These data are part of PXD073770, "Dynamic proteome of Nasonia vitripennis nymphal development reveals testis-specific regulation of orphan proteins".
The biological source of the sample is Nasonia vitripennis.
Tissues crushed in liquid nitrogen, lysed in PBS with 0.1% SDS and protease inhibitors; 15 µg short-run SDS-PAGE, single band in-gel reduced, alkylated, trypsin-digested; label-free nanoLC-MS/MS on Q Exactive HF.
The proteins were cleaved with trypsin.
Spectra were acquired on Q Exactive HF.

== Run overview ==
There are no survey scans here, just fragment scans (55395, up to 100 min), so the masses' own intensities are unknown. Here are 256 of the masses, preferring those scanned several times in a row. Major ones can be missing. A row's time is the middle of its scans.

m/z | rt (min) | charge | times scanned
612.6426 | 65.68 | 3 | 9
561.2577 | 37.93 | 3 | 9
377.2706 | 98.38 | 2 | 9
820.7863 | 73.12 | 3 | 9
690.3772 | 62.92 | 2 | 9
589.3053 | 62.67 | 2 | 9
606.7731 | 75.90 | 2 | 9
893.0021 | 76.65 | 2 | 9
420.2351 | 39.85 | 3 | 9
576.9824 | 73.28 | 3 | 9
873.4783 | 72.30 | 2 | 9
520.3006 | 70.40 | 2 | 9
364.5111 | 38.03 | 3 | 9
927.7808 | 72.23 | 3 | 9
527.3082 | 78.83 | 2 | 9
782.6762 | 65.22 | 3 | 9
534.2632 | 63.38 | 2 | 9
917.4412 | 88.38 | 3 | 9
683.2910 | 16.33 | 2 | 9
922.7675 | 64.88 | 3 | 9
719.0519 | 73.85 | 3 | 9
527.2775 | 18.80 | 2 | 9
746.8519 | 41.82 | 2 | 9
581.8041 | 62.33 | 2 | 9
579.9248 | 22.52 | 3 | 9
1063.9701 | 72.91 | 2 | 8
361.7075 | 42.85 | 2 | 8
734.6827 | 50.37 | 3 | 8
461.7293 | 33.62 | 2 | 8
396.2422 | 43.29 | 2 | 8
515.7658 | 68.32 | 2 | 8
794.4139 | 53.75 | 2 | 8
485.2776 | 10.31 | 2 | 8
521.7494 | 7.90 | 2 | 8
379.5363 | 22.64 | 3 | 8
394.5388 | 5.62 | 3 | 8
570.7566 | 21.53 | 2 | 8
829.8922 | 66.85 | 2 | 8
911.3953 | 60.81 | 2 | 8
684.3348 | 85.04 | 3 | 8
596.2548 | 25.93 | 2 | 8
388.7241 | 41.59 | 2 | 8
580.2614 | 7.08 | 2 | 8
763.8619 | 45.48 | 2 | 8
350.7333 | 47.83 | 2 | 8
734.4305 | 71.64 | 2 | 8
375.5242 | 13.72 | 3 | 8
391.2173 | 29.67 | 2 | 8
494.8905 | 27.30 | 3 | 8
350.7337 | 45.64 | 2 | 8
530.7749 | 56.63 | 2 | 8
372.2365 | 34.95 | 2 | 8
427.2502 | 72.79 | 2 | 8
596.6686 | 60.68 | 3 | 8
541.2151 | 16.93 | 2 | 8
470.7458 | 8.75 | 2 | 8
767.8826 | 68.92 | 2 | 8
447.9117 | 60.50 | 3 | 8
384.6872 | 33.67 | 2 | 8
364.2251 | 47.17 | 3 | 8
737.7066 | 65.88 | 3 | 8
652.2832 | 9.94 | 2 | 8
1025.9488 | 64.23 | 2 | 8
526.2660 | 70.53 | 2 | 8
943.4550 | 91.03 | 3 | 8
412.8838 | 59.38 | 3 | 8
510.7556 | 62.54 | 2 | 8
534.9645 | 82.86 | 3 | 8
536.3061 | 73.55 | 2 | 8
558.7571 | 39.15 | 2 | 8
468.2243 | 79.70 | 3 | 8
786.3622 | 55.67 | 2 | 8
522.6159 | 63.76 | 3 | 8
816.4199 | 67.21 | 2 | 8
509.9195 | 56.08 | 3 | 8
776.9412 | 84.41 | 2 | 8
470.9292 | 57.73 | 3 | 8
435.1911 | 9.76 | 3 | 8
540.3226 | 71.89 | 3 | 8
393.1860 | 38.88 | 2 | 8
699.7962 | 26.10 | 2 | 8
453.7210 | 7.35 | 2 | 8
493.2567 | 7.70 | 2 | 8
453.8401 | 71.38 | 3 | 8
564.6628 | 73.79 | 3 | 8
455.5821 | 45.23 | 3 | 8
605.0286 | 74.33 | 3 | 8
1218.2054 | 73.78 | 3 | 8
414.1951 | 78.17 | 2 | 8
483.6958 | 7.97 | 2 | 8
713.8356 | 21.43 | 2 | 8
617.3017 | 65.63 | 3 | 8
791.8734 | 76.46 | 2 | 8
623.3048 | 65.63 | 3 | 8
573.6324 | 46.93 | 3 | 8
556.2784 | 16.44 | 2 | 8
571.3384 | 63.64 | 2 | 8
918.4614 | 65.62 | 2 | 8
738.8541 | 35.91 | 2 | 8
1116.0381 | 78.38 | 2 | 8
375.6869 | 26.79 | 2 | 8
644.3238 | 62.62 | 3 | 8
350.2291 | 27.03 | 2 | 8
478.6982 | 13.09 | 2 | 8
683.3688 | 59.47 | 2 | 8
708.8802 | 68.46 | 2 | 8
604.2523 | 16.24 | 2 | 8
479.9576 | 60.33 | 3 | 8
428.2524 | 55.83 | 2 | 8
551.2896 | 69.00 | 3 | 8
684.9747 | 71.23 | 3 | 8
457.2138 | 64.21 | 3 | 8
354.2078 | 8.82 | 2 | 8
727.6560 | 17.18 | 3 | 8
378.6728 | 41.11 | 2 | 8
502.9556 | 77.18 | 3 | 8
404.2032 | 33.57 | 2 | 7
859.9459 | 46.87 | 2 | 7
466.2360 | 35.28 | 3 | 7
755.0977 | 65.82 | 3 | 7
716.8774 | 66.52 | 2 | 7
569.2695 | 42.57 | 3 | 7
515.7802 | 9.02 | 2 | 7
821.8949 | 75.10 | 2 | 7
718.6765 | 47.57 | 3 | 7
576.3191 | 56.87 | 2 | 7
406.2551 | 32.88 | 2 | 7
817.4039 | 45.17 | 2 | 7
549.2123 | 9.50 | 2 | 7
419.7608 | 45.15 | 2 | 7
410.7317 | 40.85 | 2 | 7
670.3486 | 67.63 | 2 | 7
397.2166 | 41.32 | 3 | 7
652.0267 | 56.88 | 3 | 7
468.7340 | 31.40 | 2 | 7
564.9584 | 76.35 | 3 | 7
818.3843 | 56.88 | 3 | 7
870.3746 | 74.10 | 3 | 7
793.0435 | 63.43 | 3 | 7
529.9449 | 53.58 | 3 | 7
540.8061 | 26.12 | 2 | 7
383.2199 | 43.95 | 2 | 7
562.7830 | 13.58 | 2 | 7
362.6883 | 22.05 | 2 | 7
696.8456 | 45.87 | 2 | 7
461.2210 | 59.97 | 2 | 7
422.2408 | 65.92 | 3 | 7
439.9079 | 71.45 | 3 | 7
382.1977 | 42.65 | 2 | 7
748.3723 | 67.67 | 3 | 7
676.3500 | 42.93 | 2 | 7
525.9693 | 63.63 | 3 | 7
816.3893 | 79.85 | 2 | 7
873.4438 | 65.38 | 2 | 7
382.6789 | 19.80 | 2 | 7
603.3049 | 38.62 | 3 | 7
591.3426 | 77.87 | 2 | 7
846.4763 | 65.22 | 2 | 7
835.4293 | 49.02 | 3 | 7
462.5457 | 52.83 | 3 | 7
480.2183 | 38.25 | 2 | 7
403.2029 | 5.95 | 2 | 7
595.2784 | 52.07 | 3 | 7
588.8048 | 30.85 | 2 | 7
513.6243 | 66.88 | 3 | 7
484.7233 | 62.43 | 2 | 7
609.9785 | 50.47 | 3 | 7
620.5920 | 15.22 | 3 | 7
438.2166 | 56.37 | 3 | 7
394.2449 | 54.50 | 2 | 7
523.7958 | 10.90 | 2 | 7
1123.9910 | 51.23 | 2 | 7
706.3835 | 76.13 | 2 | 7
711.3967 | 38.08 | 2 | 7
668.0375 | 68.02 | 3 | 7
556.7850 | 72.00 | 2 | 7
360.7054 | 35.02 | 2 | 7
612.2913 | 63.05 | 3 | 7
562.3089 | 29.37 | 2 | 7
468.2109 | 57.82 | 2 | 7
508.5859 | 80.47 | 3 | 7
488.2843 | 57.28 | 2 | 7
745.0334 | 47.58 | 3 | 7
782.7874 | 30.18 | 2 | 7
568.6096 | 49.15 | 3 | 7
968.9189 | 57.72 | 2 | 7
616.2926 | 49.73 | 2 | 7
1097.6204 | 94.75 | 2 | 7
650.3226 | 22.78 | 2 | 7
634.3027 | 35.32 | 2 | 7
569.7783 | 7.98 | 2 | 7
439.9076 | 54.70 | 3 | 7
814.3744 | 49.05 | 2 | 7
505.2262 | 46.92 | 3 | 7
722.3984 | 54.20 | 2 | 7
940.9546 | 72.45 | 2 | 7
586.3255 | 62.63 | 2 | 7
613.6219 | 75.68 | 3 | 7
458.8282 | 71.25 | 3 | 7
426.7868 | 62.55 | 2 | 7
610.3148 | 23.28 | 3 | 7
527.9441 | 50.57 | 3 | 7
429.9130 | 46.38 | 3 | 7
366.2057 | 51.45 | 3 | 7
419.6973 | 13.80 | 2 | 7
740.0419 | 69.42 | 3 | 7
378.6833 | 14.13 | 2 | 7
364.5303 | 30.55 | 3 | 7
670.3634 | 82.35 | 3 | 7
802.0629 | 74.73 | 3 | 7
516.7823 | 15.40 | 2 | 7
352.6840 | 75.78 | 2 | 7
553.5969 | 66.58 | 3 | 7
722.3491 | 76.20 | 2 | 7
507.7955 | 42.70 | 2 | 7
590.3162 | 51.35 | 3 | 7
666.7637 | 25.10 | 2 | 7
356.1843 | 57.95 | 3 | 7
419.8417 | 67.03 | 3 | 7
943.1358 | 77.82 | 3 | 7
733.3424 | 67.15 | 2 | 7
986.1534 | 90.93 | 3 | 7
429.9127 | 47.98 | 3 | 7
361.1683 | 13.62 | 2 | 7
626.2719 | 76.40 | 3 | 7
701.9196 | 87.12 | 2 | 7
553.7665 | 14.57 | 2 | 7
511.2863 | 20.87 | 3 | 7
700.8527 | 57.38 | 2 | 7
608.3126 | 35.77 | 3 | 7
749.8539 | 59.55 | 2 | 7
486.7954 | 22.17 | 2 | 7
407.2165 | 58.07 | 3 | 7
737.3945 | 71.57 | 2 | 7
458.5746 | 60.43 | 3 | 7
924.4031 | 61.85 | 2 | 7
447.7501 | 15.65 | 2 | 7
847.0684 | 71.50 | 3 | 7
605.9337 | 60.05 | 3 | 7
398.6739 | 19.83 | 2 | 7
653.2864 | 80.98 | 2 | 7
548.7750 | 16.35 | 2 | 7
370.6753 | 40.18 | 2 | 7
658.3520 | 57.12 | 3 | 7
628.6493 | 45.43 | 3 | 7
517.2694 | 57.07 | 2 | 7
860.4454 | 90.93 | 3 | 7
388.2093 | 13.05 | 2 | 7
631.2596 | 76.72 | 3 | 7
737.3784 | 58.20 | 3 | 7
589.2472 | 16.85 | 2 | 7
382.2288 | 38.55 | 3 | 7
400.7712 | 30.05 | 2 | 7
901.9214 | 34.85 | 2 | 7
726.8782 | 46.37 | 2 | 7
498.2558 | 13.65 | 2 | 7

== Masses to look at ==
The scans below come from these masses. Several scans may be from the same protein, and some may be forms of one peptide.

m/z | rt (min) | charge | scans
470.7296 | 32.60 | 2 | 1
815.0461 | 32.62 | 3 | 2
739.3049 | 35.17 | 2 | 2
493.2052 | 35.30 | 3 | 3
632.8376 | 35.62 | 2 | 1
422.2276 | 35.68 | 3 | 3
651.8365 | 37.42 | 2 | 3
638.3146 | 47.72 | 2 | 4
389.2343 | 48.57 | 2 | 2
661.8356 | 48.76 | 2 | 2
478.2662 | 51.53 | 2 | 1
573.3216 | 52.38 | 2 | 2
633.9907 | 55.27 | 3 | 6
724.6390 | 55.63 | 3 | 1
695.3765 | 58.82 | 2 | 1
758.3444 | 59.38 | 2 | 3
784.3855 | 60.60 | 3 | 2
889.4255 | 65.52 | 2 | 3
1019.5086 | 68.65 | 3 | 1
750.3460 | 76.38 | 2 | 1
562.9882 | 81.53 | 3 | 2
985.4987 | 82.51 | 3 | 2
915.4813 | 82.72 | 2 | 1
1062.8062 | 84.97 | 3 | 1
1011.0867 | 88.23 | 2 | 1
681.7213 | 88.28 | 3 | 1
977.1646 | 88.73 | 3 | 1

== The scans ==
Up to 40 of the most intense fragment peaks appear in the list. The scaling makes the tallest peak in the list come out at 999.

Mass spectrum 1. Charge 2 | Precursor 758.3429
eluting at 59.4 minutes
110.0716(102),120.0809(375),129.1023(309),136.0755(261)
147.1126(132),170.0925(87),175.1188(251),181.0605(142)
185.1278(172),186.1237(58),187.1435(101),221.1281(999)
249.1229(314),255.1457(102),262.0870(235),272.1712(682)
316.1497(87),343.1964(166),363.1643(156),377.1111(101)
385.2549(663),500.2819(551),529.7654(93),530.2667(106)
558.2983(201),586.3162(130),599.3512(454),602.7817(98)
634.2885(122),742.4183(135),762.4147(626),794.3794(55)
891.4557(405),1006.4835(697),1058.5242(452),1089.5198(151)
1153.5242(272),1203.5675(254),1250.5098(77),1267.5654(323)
Candidate: TFNM(ox)DEYVDLPR
Posterior probability: 99%
From: Glucosamine-6-phosphate isomerase (100115436, A0A7M7GHZ8)
Fragment assignments: 120.08 is immonium F, 136.08 is immonium Y, 175.12 is y1, 221.13 is a2, 249.12 is b2, 255.15 is y2-NH3, 262.09 is int. NM(ox), 272.17 is y2, 363.16 is b3, 377.11 is int. NM(ox)D, 385.25 is y3, 500.28 is y4, 599.35 is y5, 634.29 is y10(2+), 762.41 is y6, 891.46 is y7, 1006.48 is y8, 1089.52 is y9-CH4SO, 1153.52 is y9, 1203.57 is y10-CH4SO, 1267.57 is y10

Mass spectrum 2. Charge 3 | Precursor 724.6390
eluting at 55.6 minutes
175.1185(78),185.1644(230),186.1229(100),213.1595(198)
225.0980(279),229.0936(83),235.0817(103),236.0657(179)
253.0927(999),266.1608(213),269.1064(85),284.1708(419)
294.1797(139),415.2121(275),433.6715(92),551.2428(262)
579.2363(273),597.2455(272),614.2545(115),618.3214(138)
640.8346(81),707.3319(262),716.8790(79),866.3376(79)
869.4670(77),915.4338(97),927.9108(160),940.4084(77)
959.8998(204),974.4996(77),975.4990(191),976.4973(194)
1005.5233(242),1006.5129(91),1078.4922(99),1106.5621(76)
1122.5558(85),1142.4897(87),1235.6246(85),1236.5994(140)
Candidate: DHPESYHYYM(ox)YNNFFK picked at isotope +1
Posterior probability: 80%
From: Glucosamine-6-phosphate isomerase (100115436, A0A7M7GHZ8), if the peptide is right
Fragment assignments: 225.10 is a2, 235.08 is b2-H2O, 253.09 is b2, 294.18 is y2, 433.67 is b7(2+), 614.25 is int. PESYH, 866.34 is b7, 915.43 is y7-CH4SO, 959.90 is y14(2+), 1078.49 is y8-CH4SO, 1142.49 is y8

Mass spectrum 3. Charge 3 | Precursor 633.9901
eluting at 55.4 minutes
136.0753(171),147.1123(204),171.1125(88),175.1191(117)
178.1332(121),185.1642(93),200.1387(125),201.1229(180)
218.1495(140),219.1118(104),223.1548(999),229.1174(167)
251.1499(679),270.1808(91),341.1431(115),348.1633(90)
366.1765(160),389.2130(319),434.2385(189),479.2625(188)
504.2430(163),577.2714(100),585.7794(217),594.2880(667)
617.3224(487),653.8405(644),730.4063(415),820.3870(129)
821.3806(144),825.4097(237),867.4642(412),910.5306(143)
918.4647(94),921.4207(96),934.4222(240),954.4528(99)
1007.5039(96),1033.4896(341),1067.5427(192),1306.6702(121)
Candidate: HIDIDPENVHILDGNAK
Posterior probability: 99%
From: Glucosamine-6-phosphate isomerase (100115436, A0A7M7GHZ8)
Fragment assignments: 147.11 is y1, 200.14 is y2-H2O, 201.12 is y2-NH3, 218.15 is y2, 223.15 is a2, 229.12 is int. ID, 251.15 is b2, 341.14 is int. PEN, 348.16 is b3-H2O, 366.18 is b3, 389.21 is y4, 434.24 is y8(2+), 479.26 is b4, 504.24 is y5, 577.27 is b10-NH3(2+), 585.78 is b10(2+), 594.29 is b5, 617.32 is y6, 653.84 is y12(2+), 730.41 is y7, 820.39 is b7, 825.41 is y15(2+), 867.46 is y8, 934.42 is b8, 1033.49 is b9, 1306.67 is y12

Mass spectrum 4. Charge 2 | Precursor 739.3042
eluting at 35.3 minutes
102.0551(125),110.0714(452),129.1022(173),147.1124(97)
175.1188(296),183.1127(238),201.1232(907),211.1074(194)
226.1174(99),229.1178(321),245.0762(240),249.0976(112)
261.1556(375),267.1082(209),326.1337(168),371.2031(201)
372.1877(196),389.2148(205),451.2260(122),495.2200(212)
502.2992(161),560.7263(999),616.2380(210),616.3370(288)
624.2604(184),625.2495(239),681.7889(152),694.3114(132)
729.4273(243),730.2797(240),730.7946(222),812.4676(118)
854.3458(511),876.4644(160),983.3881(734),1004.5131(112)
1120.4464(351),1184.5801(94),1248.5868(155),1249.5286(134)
Candidate: DLEHEC(cam)NEFER
Posterior probability: 99%
From: Glucosamine-6-phosphate isomerase (100115436, A0A7M7GHZ8)
Fragment assignments: 102.06 is immonium E, 110.07 is immonium H, 175.12 is y1, 201.12 is a2, 211.11 is b2-H2O, 229.12 is b2, 249.10 is int. EH-H2O, 267.11 is int. EH, 451.23 is y3, 495.22 is b4, 560.73 is y8(2+), 616.24 is y9-H2O(2+), 624.26 is b5, 625.25 is y9(2+), 681.79 is y10(2+), 694.31 is y5, 730.79 is precursor-NH3(2+), 854.35 is y6, 983.39 is y7, 1120.45 is y8
Likely also present: EVDEQM(ox)LNIQNK/2 at m/z 738.85, with 147.11 is y1, 261.16 is y2, 389.21 is y3, 502.30 is y4, 616.34 is y5, 729.43 is y6, 876.46 is y7, 1004.51 is y8, 1248.59 is y10

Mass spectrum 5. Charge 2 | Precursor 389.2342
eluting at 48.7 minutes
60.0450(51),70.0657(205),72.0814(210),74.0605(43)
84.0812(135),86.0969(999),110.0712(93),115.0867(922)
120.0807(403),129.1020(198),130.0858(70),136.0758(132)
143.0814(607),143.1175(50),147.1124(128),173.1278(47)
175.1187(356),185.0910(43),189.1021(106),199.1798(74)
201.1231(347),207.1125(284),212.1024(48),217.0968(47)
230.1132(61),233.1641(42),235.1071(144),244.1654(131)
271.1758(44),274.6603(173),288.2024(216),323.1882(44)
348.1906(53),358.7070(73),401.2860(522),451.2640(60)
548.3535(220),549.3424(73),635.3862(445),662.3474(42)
Candidate: AASFLLR
Posterior probability: 99%
From: Sperm-associated antigen 6 (100119191, A0A7M7G823)
Fragment assignments: 60.05 is immonium S, 86.10 is immonium L/I, 115.09 is a2, 120.08 is immonium F, 143.08 is b2, 175.12 is y1, 207.11 is int. SF-CO, 212.10 is b3-H2O, 217.10 is int. SF-H2O, 230.11 is b3, 235.11 is int. SF, 271.18 is y2-NH3, 288.20 is y2, 348.19 is int. SFL, 401.29 is y3, 548.35 is y4, 635.39 is y5

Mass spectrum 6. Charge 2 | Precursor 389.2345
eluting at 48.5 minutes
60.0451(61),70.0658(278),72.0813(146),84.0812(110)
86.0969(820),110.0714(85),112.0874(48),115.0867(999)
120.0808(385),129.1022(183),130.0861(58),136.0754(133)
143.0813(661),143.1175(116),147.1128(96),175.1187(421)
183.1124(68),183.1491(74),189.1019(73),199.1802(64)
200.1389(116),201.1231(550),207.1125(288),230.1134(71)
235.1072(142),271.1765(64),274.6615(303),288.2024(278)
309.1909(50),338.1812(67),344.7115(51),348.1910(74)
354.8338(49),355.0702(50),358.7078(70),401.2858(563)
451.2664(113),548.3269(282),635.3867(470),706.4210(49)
Same precursor as scan 5 and at about the same time. The peaks in common include scan 5's b2, b3, y1, y2, y3 and y5.
Candidate: AASFLLR
Posterior probability: 99%
From: Sperm-associated antigen 6 (100119191, A0A7M7G823)
Fragment assignments: 60.05 is immonium S, 86.10 is immonium L/I, 112.09 is immonium R-NH3, 115.09 is a2, 120.08 is immonium F, 143.08 is b2, 175.12 is y1, 207.11 is int. SF-CO, 230.11 is b3, 235.11 is int. SF, 271.18 is y2-NH3, 288.20 is y2, 309.19 is y5-H2O(2+), 344.71 is y6-H2O(2+), 348.19 is int. SFL, 401.29 is y3, 635.39 is y5, 706.42 is y6

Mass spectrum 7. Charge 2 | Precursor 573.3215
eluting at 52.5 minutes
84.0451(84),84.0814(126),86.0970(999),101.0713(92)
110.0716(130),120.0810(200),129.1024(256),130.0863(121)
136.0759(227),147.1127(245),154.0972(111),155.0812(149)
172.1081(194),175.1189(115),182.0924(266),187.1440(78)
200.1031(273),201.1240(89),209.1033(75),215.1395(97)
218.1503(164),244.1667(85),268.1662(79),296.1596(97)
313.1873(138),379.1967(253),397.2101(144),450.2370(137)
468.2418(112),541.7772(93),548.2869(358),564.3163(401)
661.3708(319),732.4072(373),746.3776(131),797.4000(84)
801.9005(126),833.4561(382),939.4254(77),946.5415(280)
Candidate: QALTALGC(cam)IAK
Posterior probability: 99%
From: Sperm-associated antigen 6 (100119191, A0A7M7G823)
Fragment assignments: 84.05 is immonium Q-NH3, 84.08 is immonium K-NH3, 86.10 is immonium L/I, 101.07 is a1, 129.10 is y1-H2O, 130.09 is y1-NH3, 147.11 is y1, 172.11 is a2, 182.09 is b2-H2O, 187.14 is int. LT-CO, 200.10 is b2, 201.12 is y2-NH3, 215.14 is int. LT, 218.15 is y2, 296.16 is b3-NH3, 313.19 is b3, 397.21 is b4-NH3, 468.24 is b5-NH3, 548.29 is y5, 564.32 is precursor-H2O(2+), 661.37 is y6, 732.41 is y7, 797.40 is b8-H2O, 833.46 is y8, 946.54 is y9

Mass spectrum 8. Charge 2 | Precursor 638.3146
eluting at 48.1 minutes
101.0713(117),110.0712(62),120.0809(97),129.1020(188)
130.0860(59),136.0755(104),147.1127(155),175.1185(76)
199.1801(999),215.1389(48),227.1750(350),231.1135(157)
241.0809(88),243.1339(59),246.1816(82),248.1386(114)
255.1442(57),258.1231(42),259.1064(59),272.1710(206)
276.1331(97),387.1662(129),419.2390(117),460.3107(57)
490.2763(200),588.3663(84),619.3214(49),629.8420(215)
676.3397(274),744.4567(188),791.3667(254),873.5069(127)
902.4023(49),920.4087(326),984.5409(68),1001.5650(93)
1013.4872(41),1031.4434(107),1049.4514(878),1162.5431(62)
Candidate: LIEEDGEAFPR
Posterior probability: 99%
From: Glucosamine-6-phosphate isomerase (100115436, A0A7M7GHZ8)
Fragment assignments: 120.08 is immonium F, 175.12 is y1, 199.18 is a2, 215.14 is int. IE-CO, 227.18 is b2, 243.13 is int. IE, 255.14 is y2-NH3, 272.17 is y2, 419.24 is y3, 490.28 is y4, 619.32 is y5, 676.34 is y6, 791.37 is y7, 902.40 is y8-H2O, 920.41 is y8, 1031.44 is y9-H2O, 1049.45 is y9, 1162.54 is y10
Likely also present: QFQEGVQTLVK/2 at m/z 638.85, with 147.11 is y1, 246.18 is y2, 276.13 is b2, 460.31 is y4, 588.37 is y5, 744.46 is y7, 873.51 is y8, 1001.57 is y9

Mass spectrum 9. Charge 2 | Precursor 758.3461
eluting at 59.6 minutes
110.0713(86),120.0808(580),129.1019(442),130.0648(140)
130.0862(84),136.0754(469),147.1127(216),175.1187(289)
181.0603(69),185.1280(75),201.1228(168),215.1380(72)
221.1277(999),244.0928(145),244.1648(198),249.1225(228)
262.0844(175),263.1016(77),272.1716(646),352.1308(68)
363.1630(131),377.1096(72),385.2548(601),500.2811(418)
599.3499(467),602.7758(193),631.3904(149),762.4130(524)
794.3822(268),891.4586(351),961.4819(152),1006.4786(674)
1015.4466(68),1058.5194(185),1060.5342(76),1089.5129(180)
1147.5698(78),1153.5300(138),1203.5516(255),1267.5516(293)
Same precursor as scan 1 and at about the same time. Shared peaks include that scan's y2, y3, y4, y5, y6, y7, y8 and y10.
Candidate: TFNM(ox)DEYVDLPR
Posterior probability: 99%
From: Glucosamine-6-phosphate isomerase (100115436, A0A7M7GHZ8)
Fragment assignments: 120.08 is immonium F, 136.08 is immonium Y, 175.12 is y1, 221.13 is a2, 249.12 is b2, 262.08 is int. NM(ox), 272.17 is y2, 363.16 is b3, 377.11 is int. NM(ox)D, 385.25 is y3, 500.28 is y4, 599.35 is y5, 762.41 is y6, 891.46 is y7, 1006.48 is y8, 1089.51 is y9-CH4SO, 1267.55 is y10

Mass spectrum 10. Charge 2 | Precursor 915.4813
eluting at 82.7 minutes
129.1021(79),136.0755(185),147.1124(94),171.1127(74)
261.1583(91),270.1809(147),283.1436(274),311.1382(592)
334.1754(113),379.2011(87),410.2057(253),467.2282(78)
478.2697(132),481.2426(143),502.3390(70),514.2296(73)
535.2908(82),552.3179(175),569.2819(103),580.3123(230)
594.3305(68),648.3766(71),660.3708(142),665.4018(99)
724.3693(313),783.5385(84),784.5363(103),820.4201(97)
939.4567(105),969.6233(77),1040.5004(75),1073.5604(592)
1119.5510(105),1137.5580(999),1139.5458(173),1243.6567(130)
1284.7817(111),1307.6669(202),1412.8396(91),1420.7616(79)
Candidate: YFVLGLPTGGTPLGM(ox)YK
Posterior probability: 99%
From: Glucosamine-6-phosphate isomerase (100115436, A0A7M7GHZ8)
Fragment assignments: 129.10 is y1-H2O, 136.08 is immonium Y, 147.11 is y1, 171.11 is int. LG, 270.18 is int. VLG, 283.14 is a2, 311.14 is b2, 410.21 is b3, 514.23 is y4, 552.32 is a5, 569.28 is y11(2+), 580.31 is b5, 660.37 is y6-CH4SO, 724.37 is y6, 939.46 is y9, 1040.50 is y10, 1073.56 is y11-CH4SO, 1119.55 is y11-H2O, 1137.56 is y11, 1243.66 is y13-CH4SO, 1307.67 is y13

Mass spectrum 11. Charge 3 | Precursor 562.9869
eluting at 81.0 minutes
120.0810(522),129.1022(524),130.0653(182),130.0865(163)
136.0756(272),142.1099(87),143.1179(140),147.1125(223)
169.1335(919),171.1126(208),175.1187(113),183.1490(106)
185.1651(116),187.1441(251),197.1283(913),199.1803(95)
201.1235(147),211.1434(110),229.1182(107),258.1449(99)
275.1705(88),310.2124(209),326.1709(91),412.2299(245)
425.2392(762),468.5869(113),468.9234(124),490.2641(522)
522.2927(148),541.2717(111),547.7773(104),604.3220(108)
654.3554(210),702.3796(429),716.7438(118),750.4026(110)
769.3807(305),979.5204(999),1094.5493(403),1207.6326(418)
Candidate: LGIPVLDPLDLEHQK
Posterior probability: 99%
From: Uncharacterized protein (A0A7M7IS55)
Fragment assignments: 129.10 is y1-H2O, 130.09 is y1-NH3, 143.12 is a2, 147.11 is y1, 169.13 is int. PV-CO, 171.11 is b2, 183.15 is int. IP-CO, 197.13 is int. PV, 201.12 is int. LD-CO, 211.14 is int. IP, 229.12 is int. LD, 258.14 is y2-NH3, 275.17 is y2, 310.21 is int. IPV, 326.17 is int. LDP, 412.23 is y3, 425.24 is int. PVLD, 468.59 is y12(3+), 468.92 is y12(3+)+i, 490.26 is y8(2+), 522.29 is int. PVLDP, 541.27 is y4, 547.78 is y9(2+), 604.32 is y10(2+), 654.36 is y5, 702.38 is y12(2+), 750.40 is y13-NH3(2+), 769.38 is y6, 979.52 is y8, 1094.55 is y9, 1207.63 is y10

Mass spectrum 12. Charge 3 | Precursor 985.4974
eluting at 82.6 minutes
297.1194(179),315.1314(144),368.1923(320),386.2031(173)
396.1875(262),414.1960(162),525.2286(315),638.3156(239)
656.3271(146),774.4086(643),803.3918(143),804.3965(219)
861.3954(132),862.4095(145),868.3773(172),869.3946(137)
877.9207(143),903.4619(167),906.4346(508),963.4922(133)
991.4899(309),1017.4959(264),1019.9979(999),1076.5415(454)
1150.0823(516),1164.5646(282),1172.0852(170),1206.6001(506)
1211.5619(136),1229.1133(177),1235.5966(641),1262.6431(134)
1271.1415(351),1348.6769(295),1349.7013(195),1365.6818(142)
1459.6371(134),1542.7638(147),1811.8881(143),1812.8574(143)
Candidate: EAGGVELFIGGIGPDGHIAFNEPGSSLASR
Posterior probability: 99%
From: Glucosamine-6-phosphate isomerase (100115436, A0A7M7GHZ8)
Fragment assignments: 297.12 is b4-H2O, 315.13 is b4, 386.20 is a5, 396.19 is b5-H2O, 414.20 is b5, 525.23 is b6-H2O, 638.32 is b7-H2O, 656.33 is b7, 774.41 is y8, 803.39 is b8, 877.92 is y17(2+), 903.46 is y9, 906.43 is y18(2+), 991.49 is y20(2+), 1017.50 is y10, 1020.00 is y21(2+), 1076.54 is y22(2+), 1150.08 is y23(2+), 1164.56 is y11, 1206.60 is y24(2+), 1235.60 is y12, 1262.64 is y25-NH3(2+), 1271.14 is y25(2+), 1348.68 is y13, 1542.76 is y15, 1811.89 is y18

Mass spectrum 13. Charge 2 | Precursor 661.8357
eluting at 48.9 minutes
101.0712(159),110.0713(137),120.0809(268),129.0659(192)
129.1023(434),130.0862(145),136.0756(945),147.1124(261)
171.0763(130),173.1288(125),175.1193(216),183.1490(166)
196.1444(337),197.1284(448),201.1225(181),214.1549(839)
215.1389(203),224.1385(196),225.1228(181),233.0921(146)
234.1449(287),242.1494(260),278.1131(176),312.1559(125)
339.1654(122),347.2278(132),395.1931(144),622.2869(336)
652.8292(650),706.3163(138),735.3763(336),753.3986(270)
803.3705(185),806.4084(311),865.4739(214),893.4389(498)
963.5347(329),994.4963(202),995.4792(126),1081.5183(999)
Candidate: QISTSALC(cam)DISK
Posterior probability: 99%
From: Sperm-associated antigen 6 (100119191, A0A7M7G823)
Fragment assignments: 101.07 is a1, 129.10 is y1-H2O, 130.09 is y1-NH3, 147.11 is y1, 173.13 is int. IS-CO, 201.12 is int. IS, 214.15 is a2, 224.14 is b2-H2O, 225.12 is b2-NH3, 234.14 is y2, 242.15 is b2, 312.16 is b3-NH3, 347.23 is y3, 395.19 is y7-NH3(2+), 622.29 is y5, 652.83 is precursor-H2O(2+), 735.38 is y6, 806.41 is y7, 893.44 is y8, 994.50 is y9, 1081.52 is y10

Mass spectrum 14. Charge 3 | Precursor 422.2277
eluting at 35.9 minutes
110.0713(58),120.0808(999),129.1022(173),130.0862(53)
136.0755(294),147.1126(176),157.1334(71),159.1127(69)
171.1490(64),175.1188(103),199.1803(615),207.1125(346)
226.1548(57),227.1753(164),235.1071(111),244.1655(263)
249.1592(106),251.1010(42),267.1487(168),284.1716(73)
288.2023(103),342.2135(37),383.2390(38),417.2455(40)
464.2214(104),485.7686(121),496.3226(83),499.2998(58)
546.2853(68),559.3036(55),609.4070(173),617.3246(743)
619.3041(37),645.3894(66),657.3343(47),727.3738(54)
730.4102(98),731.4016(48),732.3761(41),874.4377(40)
Candidate: FFGNDVNKVPK
Posterior probability: 90%
From: Glucosamine-6-phosphate isomerase (100115436, A0A7M7GHZ8)
Fragment assignments: 120.08 is immonium F, 129.10 is y1-H2O, 130.09 is y1-NH3, 147.11 is y1, 226.15 is y2-H2O, 244.17 is y2, 267.15 is a2, 342.21 is int. VNK, 485.77 is y9(2+), 559.30 is y10(2+)

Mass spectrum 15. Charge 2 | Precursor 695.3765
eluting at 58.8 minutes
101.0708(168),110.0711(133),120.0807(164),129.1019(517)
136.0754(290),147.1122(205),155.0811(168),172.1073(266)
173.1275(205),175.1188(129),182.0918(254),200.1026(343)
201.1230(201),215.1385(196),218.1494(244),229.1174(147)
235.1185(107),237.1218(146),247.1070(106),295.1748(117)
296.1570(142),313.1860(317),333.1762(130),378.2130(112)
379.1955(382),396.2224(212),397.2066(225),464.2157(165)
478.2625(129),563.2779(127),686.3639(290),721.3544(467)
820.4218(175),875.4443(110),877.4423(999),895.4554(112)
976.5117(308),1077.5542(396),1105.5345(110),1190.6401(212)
Candidate: QALTVGVGTVMDAK
Posterior probability: 99%
From: Glucosamine-6-phosphate isomerase (100115436, A0A7M7GHZ8)
Fragment assignments: 101.07 is a1, 129.10 is y1-H2O, 147.11 is y1, 172.11 is a2, 182.09 is b2-H2O, 200.10 is b2, 201.12 is y2-NH3, 215.14 is int. LT, 218.15 is y2, 295.17 is b3-H2O, 296.16 is b3-NH3, 313.19 is b3, 333.18 is y3, 396.22 is b4-H2O, 397.21 is b4-NH3, 464.22 is y4, 686.36 is precursor-H2O(2+), 721.35 is y7, 820.42 is y8, 877.44 is y9, 976.51 is y10, 1077.55 is y11, 1190.64 is y12

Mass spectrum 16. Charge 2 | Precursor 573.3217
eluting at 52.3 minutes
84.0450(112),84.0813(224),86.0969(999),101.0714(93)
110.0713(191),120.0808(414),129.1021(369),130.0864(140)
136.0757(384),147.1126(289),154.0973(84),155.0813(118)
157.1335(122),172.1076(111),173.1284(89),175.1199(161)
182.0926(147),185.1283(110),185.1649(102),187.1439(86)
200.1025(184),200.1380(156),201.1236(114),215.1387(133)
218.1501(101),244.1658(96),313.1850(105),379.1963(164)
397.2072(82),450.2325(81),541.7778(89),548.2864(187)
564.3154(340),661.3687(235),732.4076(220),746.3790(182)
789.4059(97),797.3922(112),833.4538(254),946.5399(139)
Same precursor as scan 7 and at about the same time. Recurring here: scan 7's b3, y1, y2, y5, y6, y7, y8 and y9.
Candidate: QALTALGC(cam)IAK
Posterior probability: 99%
From: Sperm-associated antigen 6 (100119191, A0A7M7G823)
Fragment assignments: 84.05 is immonium Q-NH3, 84.08 is immonium K-NH3, 86.10 is immonium L/I, 101.07 is a1, 129.10 is y1-H2O, 130.09 is y1-NH3, 147.11 is y1, 157.13 is int. AL-CO, 172.11 is a2, 182.09 is b2-H2O, 185.13 is int. AL, 187.14 is int. LT-CO, 200.10 is b2, 200.14 is y2-H2O, 201.12 is y2-NH3, 215.14 is int. LT, 218.15 is y2, 313.19 is b3, 397.21 is b4-NH3, 548.29 is y5, 564.32 is precursor-H2O(2+), 661.37 is y6, 732.41 is y7, 797.39 is b8-H2O, 833.45 is y8, 946.54 is y9

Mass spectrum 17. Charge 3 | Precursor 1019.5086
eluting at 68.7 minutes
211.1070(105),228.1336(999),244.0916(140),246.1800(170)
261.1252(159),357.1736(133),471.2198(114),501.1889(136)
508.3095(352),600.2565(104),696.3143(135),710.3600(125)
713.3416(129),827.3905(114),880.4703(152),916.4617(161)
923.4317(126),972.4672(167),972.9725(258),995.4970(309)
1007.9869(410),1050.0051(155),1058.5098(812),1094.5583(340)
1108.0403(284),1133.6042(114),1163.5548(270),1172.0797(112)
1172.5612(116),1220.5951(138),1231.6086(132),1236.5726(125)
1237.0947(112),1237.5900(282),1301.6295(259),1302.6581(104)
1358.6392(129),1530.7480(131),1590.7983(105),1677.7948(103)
Candidate: ININEEQVTANGEINNAHVDGLSDYVVK picked at isotope +1
Posterior probability: 95%
From: Uncharacterized protein (A0A7M7IS55)
Fragment assignments: 211.11 is b2-NH3, 228.13 is b2, 244.09 is int. NE, 246.18 is y2, 357.17 is int. INE, 501.19 is int. NEEQ, 508.31 is y4, 696.31 is b6-NH3, 710.36 is y6, 713.34 is b6, 880.47 is y8, 923.43 is b8-NH3, 972.47 is y18(2+), 972.97 is y18(2+)+i, 995.50 is y9, 1007.99 is y19(2+), 1050.01 is y20-NH3(2+), 1058.51 is y20(2+), 1094.56 is y10, 1108.04 is y21(2+), 1163.55 is y22-NH3(2+), 1172.08 is y22(2+), 1231.61 is y11, 1302.66 is y12, 1530.75 is y14

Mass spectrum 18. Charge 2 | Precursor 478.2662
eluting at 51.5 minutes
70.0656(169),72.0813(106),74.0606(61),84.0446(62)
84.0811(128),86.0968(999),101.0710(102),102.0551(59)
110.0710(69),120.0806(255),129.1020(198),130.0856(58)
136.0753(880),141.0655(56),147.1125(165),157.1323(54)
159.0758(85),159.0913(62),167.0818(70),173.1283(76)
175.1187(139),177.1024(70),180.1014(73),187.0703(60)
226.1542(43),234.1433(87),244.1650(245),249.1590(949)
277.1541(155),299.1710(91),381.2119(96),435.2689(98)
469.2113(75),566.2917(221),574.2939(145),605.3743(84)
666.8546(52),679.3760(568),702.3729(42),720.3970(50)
Candidate: YILGQFSK
Posterior probability: 99%
From: Sperm-associated antigen 6 (100119191, A0A7M7G823)
Fragment assignments: 84.04 is immonium Q-NH3, 84.08 is immonium K-NH3, 86.10 is immonium L/I, 101.07 is immonium Q, 120.08 is immonium F, 129.10 is y1-H2O, 130.09 is y1-NH3, 136.08 is immonium Y, 147.11 is y1, 234.14 is y2, 249.16 is a2, 277.15 is b2, 299.17 is int. LGQ, 381.21 is y3, 566.29 is y5, 679.38 is y6

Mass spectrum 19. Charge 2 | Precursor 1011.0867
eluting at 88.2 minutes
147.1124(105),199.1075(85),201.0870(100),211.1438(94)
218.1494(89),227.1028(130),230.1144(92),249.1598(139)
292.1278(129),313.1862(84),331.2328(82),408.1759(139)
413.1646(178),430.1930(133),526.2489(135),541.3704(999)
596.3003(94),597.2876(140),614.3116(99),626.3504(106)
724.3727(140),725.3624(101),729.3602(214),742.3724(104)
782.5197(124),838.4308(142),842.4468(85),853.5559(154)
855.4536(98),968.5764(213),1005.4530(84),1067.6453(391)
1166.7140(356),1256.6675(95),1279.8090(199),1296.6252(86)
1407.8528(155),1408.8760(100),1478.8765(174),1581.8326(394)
Candidate: QTAELAQLVVDAGAIPLLAK
Posterior probability: 99%
From: Sperm-associated antigen 6 (100119191, A0A7M7G823)
Fragment assignments: 147.11 is y1, 201.09 is int. AE, 211.14 is int. IP, 218.15 is y2, 230.11 is b2, 313.19 is int. LAQ, 331.23 is y3, 413.16 is b4-NH3, 430.19 is b4, 526.25 is b5-NH3, 541.37 is y5, 596.30 is b6-H2O, 597.29 is b6-NH3, 614.31 is b6, 742.37 is b7, 782.52 is y8, 838.43 is b8-NH3, 853.56 is y9, 855.45 is b8, 968.58 is y10, 1067.65 is y11, 1166.71 is y12, 1279.81 is y13, 1407.85 is y14, 1478.88 is y15

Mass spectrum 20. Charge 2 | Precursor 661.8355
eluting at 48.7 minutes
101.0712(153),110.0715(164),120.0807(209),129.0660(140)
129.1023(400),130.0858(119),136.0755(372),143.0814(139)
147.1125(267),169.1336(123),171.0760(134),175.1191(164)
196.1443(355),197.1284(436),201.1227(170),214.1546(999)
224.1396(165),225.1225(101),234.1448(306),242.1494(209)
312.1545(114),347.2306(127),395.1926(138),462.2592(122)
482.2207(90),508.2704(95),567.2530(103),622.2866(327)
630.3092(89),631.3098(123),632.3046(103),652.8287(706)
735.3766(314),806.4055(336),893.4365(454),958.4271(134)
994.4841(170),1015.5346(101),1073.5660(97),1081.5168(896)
The same precursor as scan 13 and at about the same time. The peaks in common include that scan's y2, y3, y5, y6, y7, y8, y9 and y10.
Candidate: QISTSALC(cam)DISK
Posterior probability: 99%
From: Sperm-associated antigen 6 (100119191, A0A7M7G823)
Fragment assignments: 101.07 is a1, 129.10 is y1-H2O, 130.09 is y1-NH3, 147.11 is y1, 201.12 is int. IS, 214.15 is a2, 224.14 is b2-H2O, 225.12 is b2-NH3, 234.14 is y2, 242.15 is b2, 312.15 is b3-NH3, 347.23 is y3, 395.19 is y7-NH3(2+), 462.26 is y4, 622.29 is y5, 652.83 is precursor-H2O(2+), 735.38 is y6, 806.41 is y7, 893.44 is y8, 958.43 is b9-H2O, 994.48 is y9, 1081.52 is y10

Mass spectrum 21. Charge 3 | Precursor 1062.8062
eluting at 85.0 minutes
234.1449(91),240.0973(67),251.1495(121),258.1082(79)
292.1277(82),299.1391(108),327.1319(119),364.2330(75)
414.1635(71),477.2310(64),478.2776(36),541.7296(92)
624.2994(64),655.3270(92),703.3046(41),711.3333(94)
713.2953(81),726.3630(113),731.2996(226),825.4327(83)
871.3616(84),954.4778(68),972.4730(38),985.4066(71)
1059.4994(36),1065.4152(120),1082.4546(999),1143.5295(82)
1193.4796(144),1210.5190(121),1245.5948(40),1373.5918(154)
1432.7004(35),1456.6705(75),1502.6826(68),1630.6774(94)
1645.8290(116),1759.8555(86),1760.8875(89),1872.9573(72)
Candidate: YYSPGYPDSLLEAVEQYQPNC(cam)SFNESK picked at isotope +1
Posterior probability: 99%
From: Sperm-associated antigen 6 (100119191, A0A7M7G823)
Fragment assignments: 234.14 is y2, 240.10 is int. EQ-H2O, 258.11 is int. EQ, 292.13 is int. QY, 299.14 is a2, 327.13 is b2, 414.16 is b3, 477.23 is y4, 541.73 is y9(2+), 624.30 is y5, 655.33 is int. PDSLLE, 703.30 is a6, 711.33 is y6, 713.30 is b6-H2O, 731.30 is b6, 871.36 is y7, 985.41 is y8, 1065.42 is y9-NH3, 1082.45 is y9, 1193.48 is y10-NH3, 1210.52 is y10, 1373.59 is y11, 1456.67 is b13, 1502.68 is y26-H2O(2+), 1630.68 is y13

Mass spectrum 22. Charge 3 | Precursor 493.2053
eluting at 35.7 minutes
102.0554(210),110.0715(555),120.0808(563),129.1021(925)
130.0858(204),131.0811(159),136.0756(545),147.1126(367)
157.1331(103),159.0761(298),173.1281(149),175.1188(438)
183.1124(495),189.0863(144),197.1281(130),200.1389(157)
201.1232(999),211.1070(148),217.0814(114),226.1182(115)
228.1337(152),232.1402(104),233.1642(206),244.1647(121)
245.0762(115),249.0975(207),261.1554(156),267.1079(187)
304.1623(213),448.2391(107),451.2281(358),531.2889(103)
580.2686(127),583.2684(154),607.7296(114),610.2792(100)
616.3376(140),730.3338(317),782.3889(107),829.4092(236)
Candidate: DLEHEC(cam)NEFER
Posterior probability: 90%
From: Glucosamine-6-phosphate isomerase (100115436, A0A7M7GHZ8)
Fragment assignments: 102.06 is immonium E, 110.07 is immonium H, 120.08 is immonium F, 175.12 is y1, 201.12 is a2, 211.11 is b2-H2O, 226.12 is y3(2+), 304.16 is y2, 451.23 is y3, 580.27 is y4

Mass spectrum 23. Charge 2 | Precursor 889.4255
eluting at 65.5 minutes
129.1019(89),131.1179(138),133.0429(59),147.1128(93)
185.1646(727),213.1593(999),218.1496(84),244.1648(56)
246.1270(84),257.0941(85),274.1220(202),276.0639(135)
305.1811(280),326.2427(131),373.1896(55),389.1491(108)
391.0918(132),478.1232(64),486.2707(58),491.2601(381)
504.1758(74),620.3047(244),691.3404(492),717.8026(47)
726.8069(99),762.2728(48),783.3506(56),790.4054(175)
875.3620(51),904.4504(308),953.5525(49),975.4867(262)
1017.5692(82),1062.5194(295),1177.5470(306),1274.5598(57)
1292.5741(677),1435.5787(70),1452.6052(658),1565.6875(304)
Candidate: LVIC(cam)DDSANVAEWSAK
Posterior probability: 99%
From: Glucosamine-6-phosphate isomerase (100115436, A0A7M7GHZ8)
Fragment assignments: 129.10 is y1-H2O, 133.04 is immonium C(cam), 147.11 is y1, 185.16 is a2, 213.16 is b2, 218.15 is y2, 246.13 is int. IC(cam)-CO, 274.12 is int. IC(cam), 276.06 is int. C(cam)D, 305.18 is y3, 326.24 is b3, 373.19 is int. VIC(cam), 389.15 is int. IC(cam)D, 391.09 is int. C(cam)DD, 478.12 is int. C(cam)DDS, 486.27 is b4, 491.26 is y4, 504.18 is int. IC(cam)DD, 620.30 is y5, 691.34 is y6, 717.80 is y13-H2O(2+), 726.81 is y13(2+), 783.35 is y14(2+), 790.41 is y7, 904.45 is y8, 975.49 is y9, 1062.52 is y10, 1177.55 is y11, 1274.56 is y12-H2O, 1292.57 is y12, 1435.58 is y13-NH3, 1452.61 is y13, 1565.69 is y14

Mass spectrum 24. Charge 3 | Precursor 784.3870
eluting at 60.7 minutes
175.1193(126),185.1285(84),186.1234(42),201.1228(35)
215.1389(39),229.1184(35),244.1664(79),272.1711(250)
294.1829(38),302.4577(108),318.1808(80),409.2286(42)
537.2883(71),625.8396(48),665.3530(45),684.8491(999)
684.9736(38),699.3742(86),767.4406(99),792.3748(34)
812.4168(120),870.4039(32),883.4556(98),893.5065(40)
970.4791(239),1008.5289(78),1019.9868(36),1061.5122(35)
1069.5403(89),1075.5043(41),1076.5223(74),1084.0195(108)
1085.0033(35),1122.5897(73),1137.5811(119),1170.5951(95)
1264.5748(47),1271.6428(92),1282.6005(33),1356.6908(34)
Candidate: AIEEGINHMWTVSAFQQHPR
Posterior probability: 99%
From: Glucosamine-6-phosphate isomerase (100115436, A0A7M7GHZ8)
Fragment assignments: 175.12 is y1, 185.13 is b2, 272.17 is y2, 409.23 is y3, 537.29 is y4, 665.35 is y5, 812.42 is y6, 883.46 is y7, 970.48 is y8, 1069.54 is y9, 1075.50 is y18-NH3(2+), 1084.02 is y18(2+), 1170.60 is y10, 1264.57 is b11-H2O, 1282.60 is b11, 1356.69 is y11

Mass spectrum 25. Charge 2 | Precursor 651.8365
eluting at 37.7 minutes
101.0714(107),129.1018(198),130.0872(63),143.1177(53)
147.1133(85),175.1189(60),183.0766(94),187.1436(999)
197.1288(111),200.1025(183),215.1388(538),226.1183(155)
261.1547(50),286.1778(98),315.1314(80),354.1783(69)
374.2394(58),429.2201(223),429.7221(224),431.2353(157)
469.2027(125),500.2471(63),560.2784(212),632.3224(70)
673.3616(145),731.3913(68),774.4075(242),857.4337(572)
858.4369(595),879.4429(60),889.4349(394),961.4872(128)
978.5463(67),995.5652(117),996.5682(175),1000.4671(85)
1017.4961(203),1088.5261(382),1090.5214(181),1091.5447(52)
Candidate: TLAQDTLEANAR
Posterior probability: 99%
From: Glucosamine-6-phosphate isomerase (100115436, A0A7M7GHZ8)
Fragment assignments: 101.07 is immonium Q, 175.12 is y1, 187.14 is a2, 197.13 is b2-H2O, 200.10 is int. AQ, 215.14 is b2, 286.18 is b3, 315.13 is int. AQD, 431.24 is y4, 500.25 is y9-H2O(2+), 560.28 is y5, 673.36 is y6, 774.41 is y7, 889.43 is y8, 1000.47 is y9-NH3, 1017.50 is y9, 1088.53 is y10
Likely also present: LTETEEEVLNK/2 at m/z 652.83, with 147.11 is y1, 261.15 is y2, 374.24 is y3, 731.39 is y6, 961.49 is y8, 1090.52 is y9

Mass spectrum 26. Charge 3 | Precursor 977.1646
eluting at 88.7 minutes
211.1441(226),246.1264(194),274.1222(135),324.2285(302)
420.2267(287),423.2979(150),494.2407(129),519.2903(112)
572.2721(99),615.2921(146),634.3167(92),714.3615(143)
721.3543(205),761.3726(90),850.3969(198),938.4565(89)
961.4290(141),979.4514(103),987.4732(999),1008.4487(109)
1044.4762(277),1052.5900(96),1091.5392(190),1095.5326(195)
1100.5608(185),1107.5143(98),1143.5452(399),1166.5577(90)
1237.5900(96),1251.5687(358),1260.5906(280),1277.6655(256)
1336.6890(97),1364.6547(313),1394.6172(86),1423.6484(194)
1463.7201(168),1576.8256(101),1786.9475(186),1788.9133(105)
Candidate: C(cam)LAQAAVDSGAVPLLVLC(cam)LQESDVC(cam)LK
Posterior probability: 99%
From: Sperm-associated antigen 6 (100119191, A0A7M7G823)
Fragment assignments: 211.14 is int. PL, 246.13 is a2, 274.12 is b2, 324.23 is int. PLL, 420.23 is y3, 423.30 is int. VPLL, 519.29 is y4, 615.29 is b6, 634.32 is y5, 714.36 is b7, 721.35 is y6, 850.40 is y7, 961.43 is y8-NH3, 1044.48 is b11, 1091.54 is y9, 1143.55 is b12, 1251.57 is y10, 1364.65 is y11, 1463.72 is y12, 1786.95 is y15

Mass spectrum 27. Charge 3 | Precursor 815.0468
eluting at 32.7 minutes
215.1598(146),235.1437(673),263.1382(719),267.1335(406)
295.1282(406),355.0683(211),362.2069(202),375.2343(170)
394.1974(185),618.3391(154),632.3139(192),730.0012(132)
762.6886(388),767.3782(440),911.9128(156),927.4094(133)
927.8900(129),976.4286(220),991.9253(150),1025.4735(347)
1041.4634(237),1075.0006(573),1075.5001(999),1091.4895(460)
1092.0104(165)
Candidate: unassigned

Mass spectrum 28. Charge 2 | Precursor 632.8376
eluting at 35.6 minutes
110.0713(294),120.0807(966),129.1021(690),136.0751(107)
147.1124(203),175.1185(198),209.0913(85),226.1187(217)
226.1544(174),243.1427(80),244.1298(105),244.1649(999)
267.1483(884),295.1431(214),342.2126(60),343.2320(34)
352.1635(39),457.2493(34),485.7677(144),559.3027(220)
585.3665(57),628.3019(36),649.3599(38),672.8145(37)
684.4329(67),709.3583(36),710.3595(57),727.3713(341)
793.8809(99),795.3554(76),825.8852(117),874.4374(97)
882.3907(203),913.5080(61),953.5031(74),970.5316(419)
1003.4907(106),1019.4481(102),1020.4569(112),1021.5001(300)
Same neutral mass as scan 14, in a different charge state and at about the same time. Recurring here: scan 14's y1, y2, y9(2+) and y10(2+).
Candidate: FFGNDVNKVPK
Posterior probability: 99%
From: Glucosamine-6-phosphate isomerase (100115436, A0A7M7GHZ8)
Fragment assignments: 120.08 is immonium F, 129.10 is y1-H2O, 147.11 is y1, 226.15 is y2-H2O, 243.14 is int. NK, 244.16 is y2, 267.15 is a2, 295.14 is b2, 342.21 is int. VNK, 343.23 is y3, 352.16 is b3, 485.77 is y9(2+), 559.30 is y10(2+), 585.37 is y5, 684.43 is y6, 913.51 is y8, 953.50 is y9-NH3, 970.53 is y9, 1003.49 is b9-H2O, 1021.50 is b9

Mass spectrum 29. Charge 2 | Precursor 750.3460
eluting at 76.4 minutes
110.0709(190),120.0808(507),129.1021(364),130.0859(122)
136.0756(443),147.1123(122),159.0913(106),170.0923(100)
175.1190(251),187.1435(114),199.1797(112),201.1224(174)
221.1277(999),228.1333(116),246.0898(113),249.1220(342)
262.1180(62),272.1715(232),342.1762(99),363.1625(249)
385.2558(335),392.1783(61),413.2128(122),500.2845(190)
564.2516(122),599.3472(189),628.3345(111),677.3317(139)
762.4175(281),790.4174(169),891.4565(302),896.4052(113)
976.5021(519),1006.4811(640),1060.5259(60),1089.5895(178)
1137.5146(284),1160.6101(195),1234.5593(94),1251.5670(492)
Relative to scan 1, this peptide measures about 15.99 Da lighter. Shared peaks include that scan's y1, y2, y3, y4, y5, y6, y7 and y8. Shifted by that mass: that scan's y9 to 1137.51, y10 to 1251.57.
Candidate: TFNMDEYVDLPR
Posterior probability: 99%
From: Glucosamine-6-phosphate isomerase (100115436, A0A7M7GHZ8)
Fragment assignments: 120.08 is immonium F, 136.08 is immonium Y, 175.12 is y1, 221.13 is a2, 246.09 is int. NM, 249.12 is b2, 262.12 is int. FN, 272.17 is y2, 363.16 is b3, 385.26 is y3, 392.18 is int. EYV, 500.28 is y4, 599.35 is y5, 762.42 is y6, 891.46 is y7, 1006.48 is y8, 1137.51 is y9, 1234.56 is y10-NH3, 1251.57 is y10

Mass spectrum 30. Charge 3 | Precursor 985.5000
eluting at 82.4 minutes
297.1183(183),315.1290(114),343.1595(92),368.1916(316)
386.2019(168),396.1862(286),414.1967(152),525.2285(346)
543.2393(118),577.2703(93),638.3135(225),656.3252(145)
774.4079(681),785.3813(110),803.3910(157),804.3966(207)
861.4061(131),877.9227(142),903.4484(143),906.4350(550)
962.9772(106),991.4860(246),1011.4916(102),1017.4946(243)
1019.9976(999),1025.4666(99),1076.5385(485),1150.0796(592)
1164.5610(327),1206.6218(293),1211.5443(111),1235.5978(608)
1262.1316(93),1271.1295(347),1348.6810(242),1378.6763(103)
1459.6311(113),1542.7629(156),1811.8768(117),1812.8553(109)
The same precursor as scan 12 and at about the same time. The peaks in common include scan 12's y18, y18(2+), y20(2+), y21(2+), y22(2+), y23(2+), y24(2+) and y25(2+).
Candidate: EAGGVELFIGGIGPDGHIAFNEPGSSLASR
Posterior probability: 90%
From: Glucosamine-6-phosphate isomerase (100115436, A0A7M7GHZ8)
Fragment assignments: 297.12 is b4-H2O, 315.13 is b4, 343.16 is int. GGVE, 386.20 is a5, 396.19 is b5-H2O, 414.20 is b5, 525.23 is b6-H2O, 543.24 is b6, 638.31 is b7-H2O, 656.33 is b7, 774.41 is y8, 785.38 is b8-H2O, 803.39 is b8, 877.92 is y17(2+), 903.45 is y9, 906.44 is y18(2+), 962.98 is y19(2+), 991.49 is y20(2+), 1011.49 is y21-NH3(2+), 1017.49 is y10, 1020.00 is y21(2+), 1076.54 is y22(2+), 1150.08 is y23(2+), 1164.56 is y11, 1206.62 is y24(2+), 1235.60 is y12, 1262.13 is y25-H2O(2+), 1271.13 is y25(2+), 1348.68 is y13, 1542.76 is y15, 1811.88 is y18

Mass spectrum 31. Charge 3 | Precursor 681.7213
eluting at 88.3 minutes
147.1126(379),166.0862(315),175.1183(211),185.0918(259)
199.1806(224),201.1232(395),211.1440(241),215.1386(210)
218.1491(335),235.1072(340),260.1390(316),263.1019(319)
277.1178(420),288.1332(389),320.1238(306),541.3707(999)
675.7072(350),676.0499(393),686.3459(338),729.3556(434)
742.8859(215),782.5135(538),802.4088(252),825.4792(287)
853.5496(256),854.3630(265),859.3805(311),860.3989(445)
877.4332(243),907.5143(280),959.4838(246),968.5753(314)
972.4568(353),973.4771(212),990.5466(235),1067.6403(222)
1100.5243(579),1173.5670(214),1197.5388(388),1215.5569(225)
Candidate: no peptide assigned

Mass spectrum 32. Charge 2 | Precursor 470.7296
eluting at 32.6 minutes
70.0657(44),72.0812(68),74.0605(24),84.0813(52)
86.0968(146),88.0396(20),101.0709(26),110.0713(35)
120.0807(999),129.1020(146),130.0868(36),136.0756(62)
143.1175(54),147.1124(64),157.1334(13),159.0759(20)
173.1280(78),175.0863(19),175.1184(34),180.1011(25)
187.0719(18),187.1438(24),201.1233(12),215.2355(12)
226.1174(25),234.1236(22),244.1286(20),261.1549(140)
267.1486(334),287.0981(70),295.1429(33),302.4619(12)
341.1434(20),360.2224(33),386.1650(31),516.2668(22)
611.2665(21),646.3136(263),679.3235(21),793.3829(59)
Relative to scan 28, this peptide measures about 324.22 Da lighter. The peaks in common include scan 28's b2 and y1. Moved by the same mass: that scan's y5 to 261.15 (y2 here), y6 to 360.22 (y3 here), y9 to 646.31 (y6 here).
Candidate: FFGNDVNK
Posterior probability: 99%
From: Glucosamine-6-phosphate isomerase (100115436, A0A7M7GHZ8)
Fragment assignments: 72.08 is immonium V, 84.08 is immonium K-NH3, 88.04 is immonium D, 120.08 is immonium F, 129.10 is y1-H2O, 130.09 is y1-NH3, 147.11 is y1, 244.13 is y2-NH3, 261.15 is y2, 267.15 is a2, 287.10 is int. GND, 295.14 is b2, 360.22 is y3, 386.17 is int. GNDV, 646.31 is y6, 793.38 is y7

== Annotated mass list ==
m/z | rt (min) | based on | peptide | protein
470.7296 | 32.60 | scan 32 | FFGNDVNK | Glucosamine-6-phosphate isomerase (A0A7M7GHZ8)
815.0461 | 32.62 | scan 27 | no label | -
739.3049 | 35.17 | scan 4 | DLEHEC(cam)NEFER | Glucosamine-6-phosphate isomerase (A0A7M7GHZ8)
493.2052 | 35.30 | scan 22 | DLEHEC(cam)NEFER | Glucosamine-6-phosphate isomerase (A0A7M7GHZ8)
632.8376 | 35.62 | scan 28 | FFGNDVNKVPK | Glucosamine-6-phosphate isomerase (A0A7M7GHZ8)
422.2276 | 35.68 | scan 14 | FFGNDVNKVPK | Glucosamine-6-phosphate isomerase (A0A7M7GHZ8)
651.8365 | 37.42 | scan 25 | TLAQDTLEANAR | Glucosamine-6-phosphate isomerase (A0A7M7GHZ8)
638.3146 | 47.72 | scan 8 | LIEEDGEAFPR | Glucosamine-6-phosphate isomerase (A0A7M7GHZ8)
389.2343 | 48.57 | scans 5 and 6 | AASFLLR | Sperm-associated antigen 6 (A0A7M7G823)
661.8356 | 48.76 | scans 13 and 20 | QISTSALC(cam)DISK | Sperm-associated antigen 6 (A0A7M7G823)
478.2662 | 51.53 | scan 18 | YILGQFSK | Sperm-associated antigen 6 (A0A7M7G823)
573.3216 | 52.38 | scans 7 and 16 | QALTALGC(cam)IAK | Sperm-associated antigen 6 (A0A7M7G823)
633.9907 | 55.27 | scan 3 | HIDIDPENVHILDGNAK | Glucosamine-6-phosphate isomerase (A0A7M7GHZ8)
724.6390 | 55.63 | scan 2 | DHPESYHYYM(ox)YNNFFK picked at isotope +1 (uncertain) | Glucosamine-6-phosphate isomerase (A0A7M7GHZ8), if the peptide is right
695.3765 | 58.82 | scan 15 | QALTVGVGTVMDAK | Glucosamine-6-phosphate isomerase (A0A7M7GHZ8)
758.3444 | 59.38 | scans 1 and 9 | TFNM(ox)DEYVDLPR | Glucosamine-6-phosphate isomerase (A0A7M7GHZ8)
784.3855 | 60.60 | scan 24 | AIEEGINHMWTVSAFQQHPR | Glucosamine-6-phosphate isomerase (A0A7M7GHZ8)
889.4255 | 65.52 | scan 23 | LVIC(cam)DDSANVAEWSAK | Glucosamine-6-phosphate isomerase (A0A7M7GHZ8)
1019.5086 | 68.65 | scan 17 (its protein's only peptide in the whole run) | ININEEQVTANGEINNAHVDGLSDYVVK picked at isotope +1 | Uncharacterized protein (A0A7M7IS55) (rests on one peptide)
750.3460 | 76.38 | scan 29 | TFNMDEYVDLPR | Glucosamine-6-phosphate isomerase (A0A7M7GHZ8)
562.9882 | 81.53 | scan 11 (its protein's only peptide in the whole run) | LGIPVLDPLDLEHQK | Uncharacterized protein (A0A7M7IS55) (rests on one peptide)
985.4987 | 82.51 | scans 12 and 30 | EAGGVELFIGGIGPDGHIAFNEPGSSLASR | Glucosamine-6-phosphate isomerase (A0A7M7GHZ8)
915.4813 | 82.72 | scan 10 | YFVLGLPTGGTPLGM(ox)YK | Glucosamine-6-phosphate isomerase (A0A7M7GHZ8)
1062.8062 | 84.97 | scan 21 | YYSPGYPDSLLEAVEQYQPNC(cam)SFNESK picked at isotope +1 | Sperm-associated antigen 6 (A0A7M7G823)
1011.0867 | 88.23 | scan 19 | QTAELAQLVVDAGAIPLLAK | Sperm-associated antigen 6 (A0A7M7G823)
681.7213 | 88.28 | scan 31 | no label | -
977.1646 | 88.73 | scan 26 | C(cam)LAQAAVDSGAVPLLVLC(cam)LQESDVC(cam)LK | Sperm-associated antigen 6 (A0A7M7G823)

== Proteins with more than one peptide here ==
- Scans 1, 3, 4, 8, 9, 10, 12, 14, 15, 22, 23, 24, 25, 28, 29, 30 and 32: 12 peptides of Glucosamine-6-phosphate isomerase (100115436, A0A7M7GHZ8). These scans cover residues 3-18, 34-50, 68-79, 96-123, 127-156, 161-197, 215-234 and 265-275 of its 281 residues. Scan 2 may belong here too.
- Scans 5, 6, 7, 13, 16, 18, 19, 20, 21 and 26: 7 peptides of Sperm-associated antigen 6 (100119191, A0A7M7G823). These scans cover residues 102-108, 158-216, 228-238, 431-438 and 488-514 of its 537 residues.
- Scans 11 and 17: 2 peptides of Uncharacterized protein (A0A7M7IS55). These scans cover residues 345-387 of its 535 residues.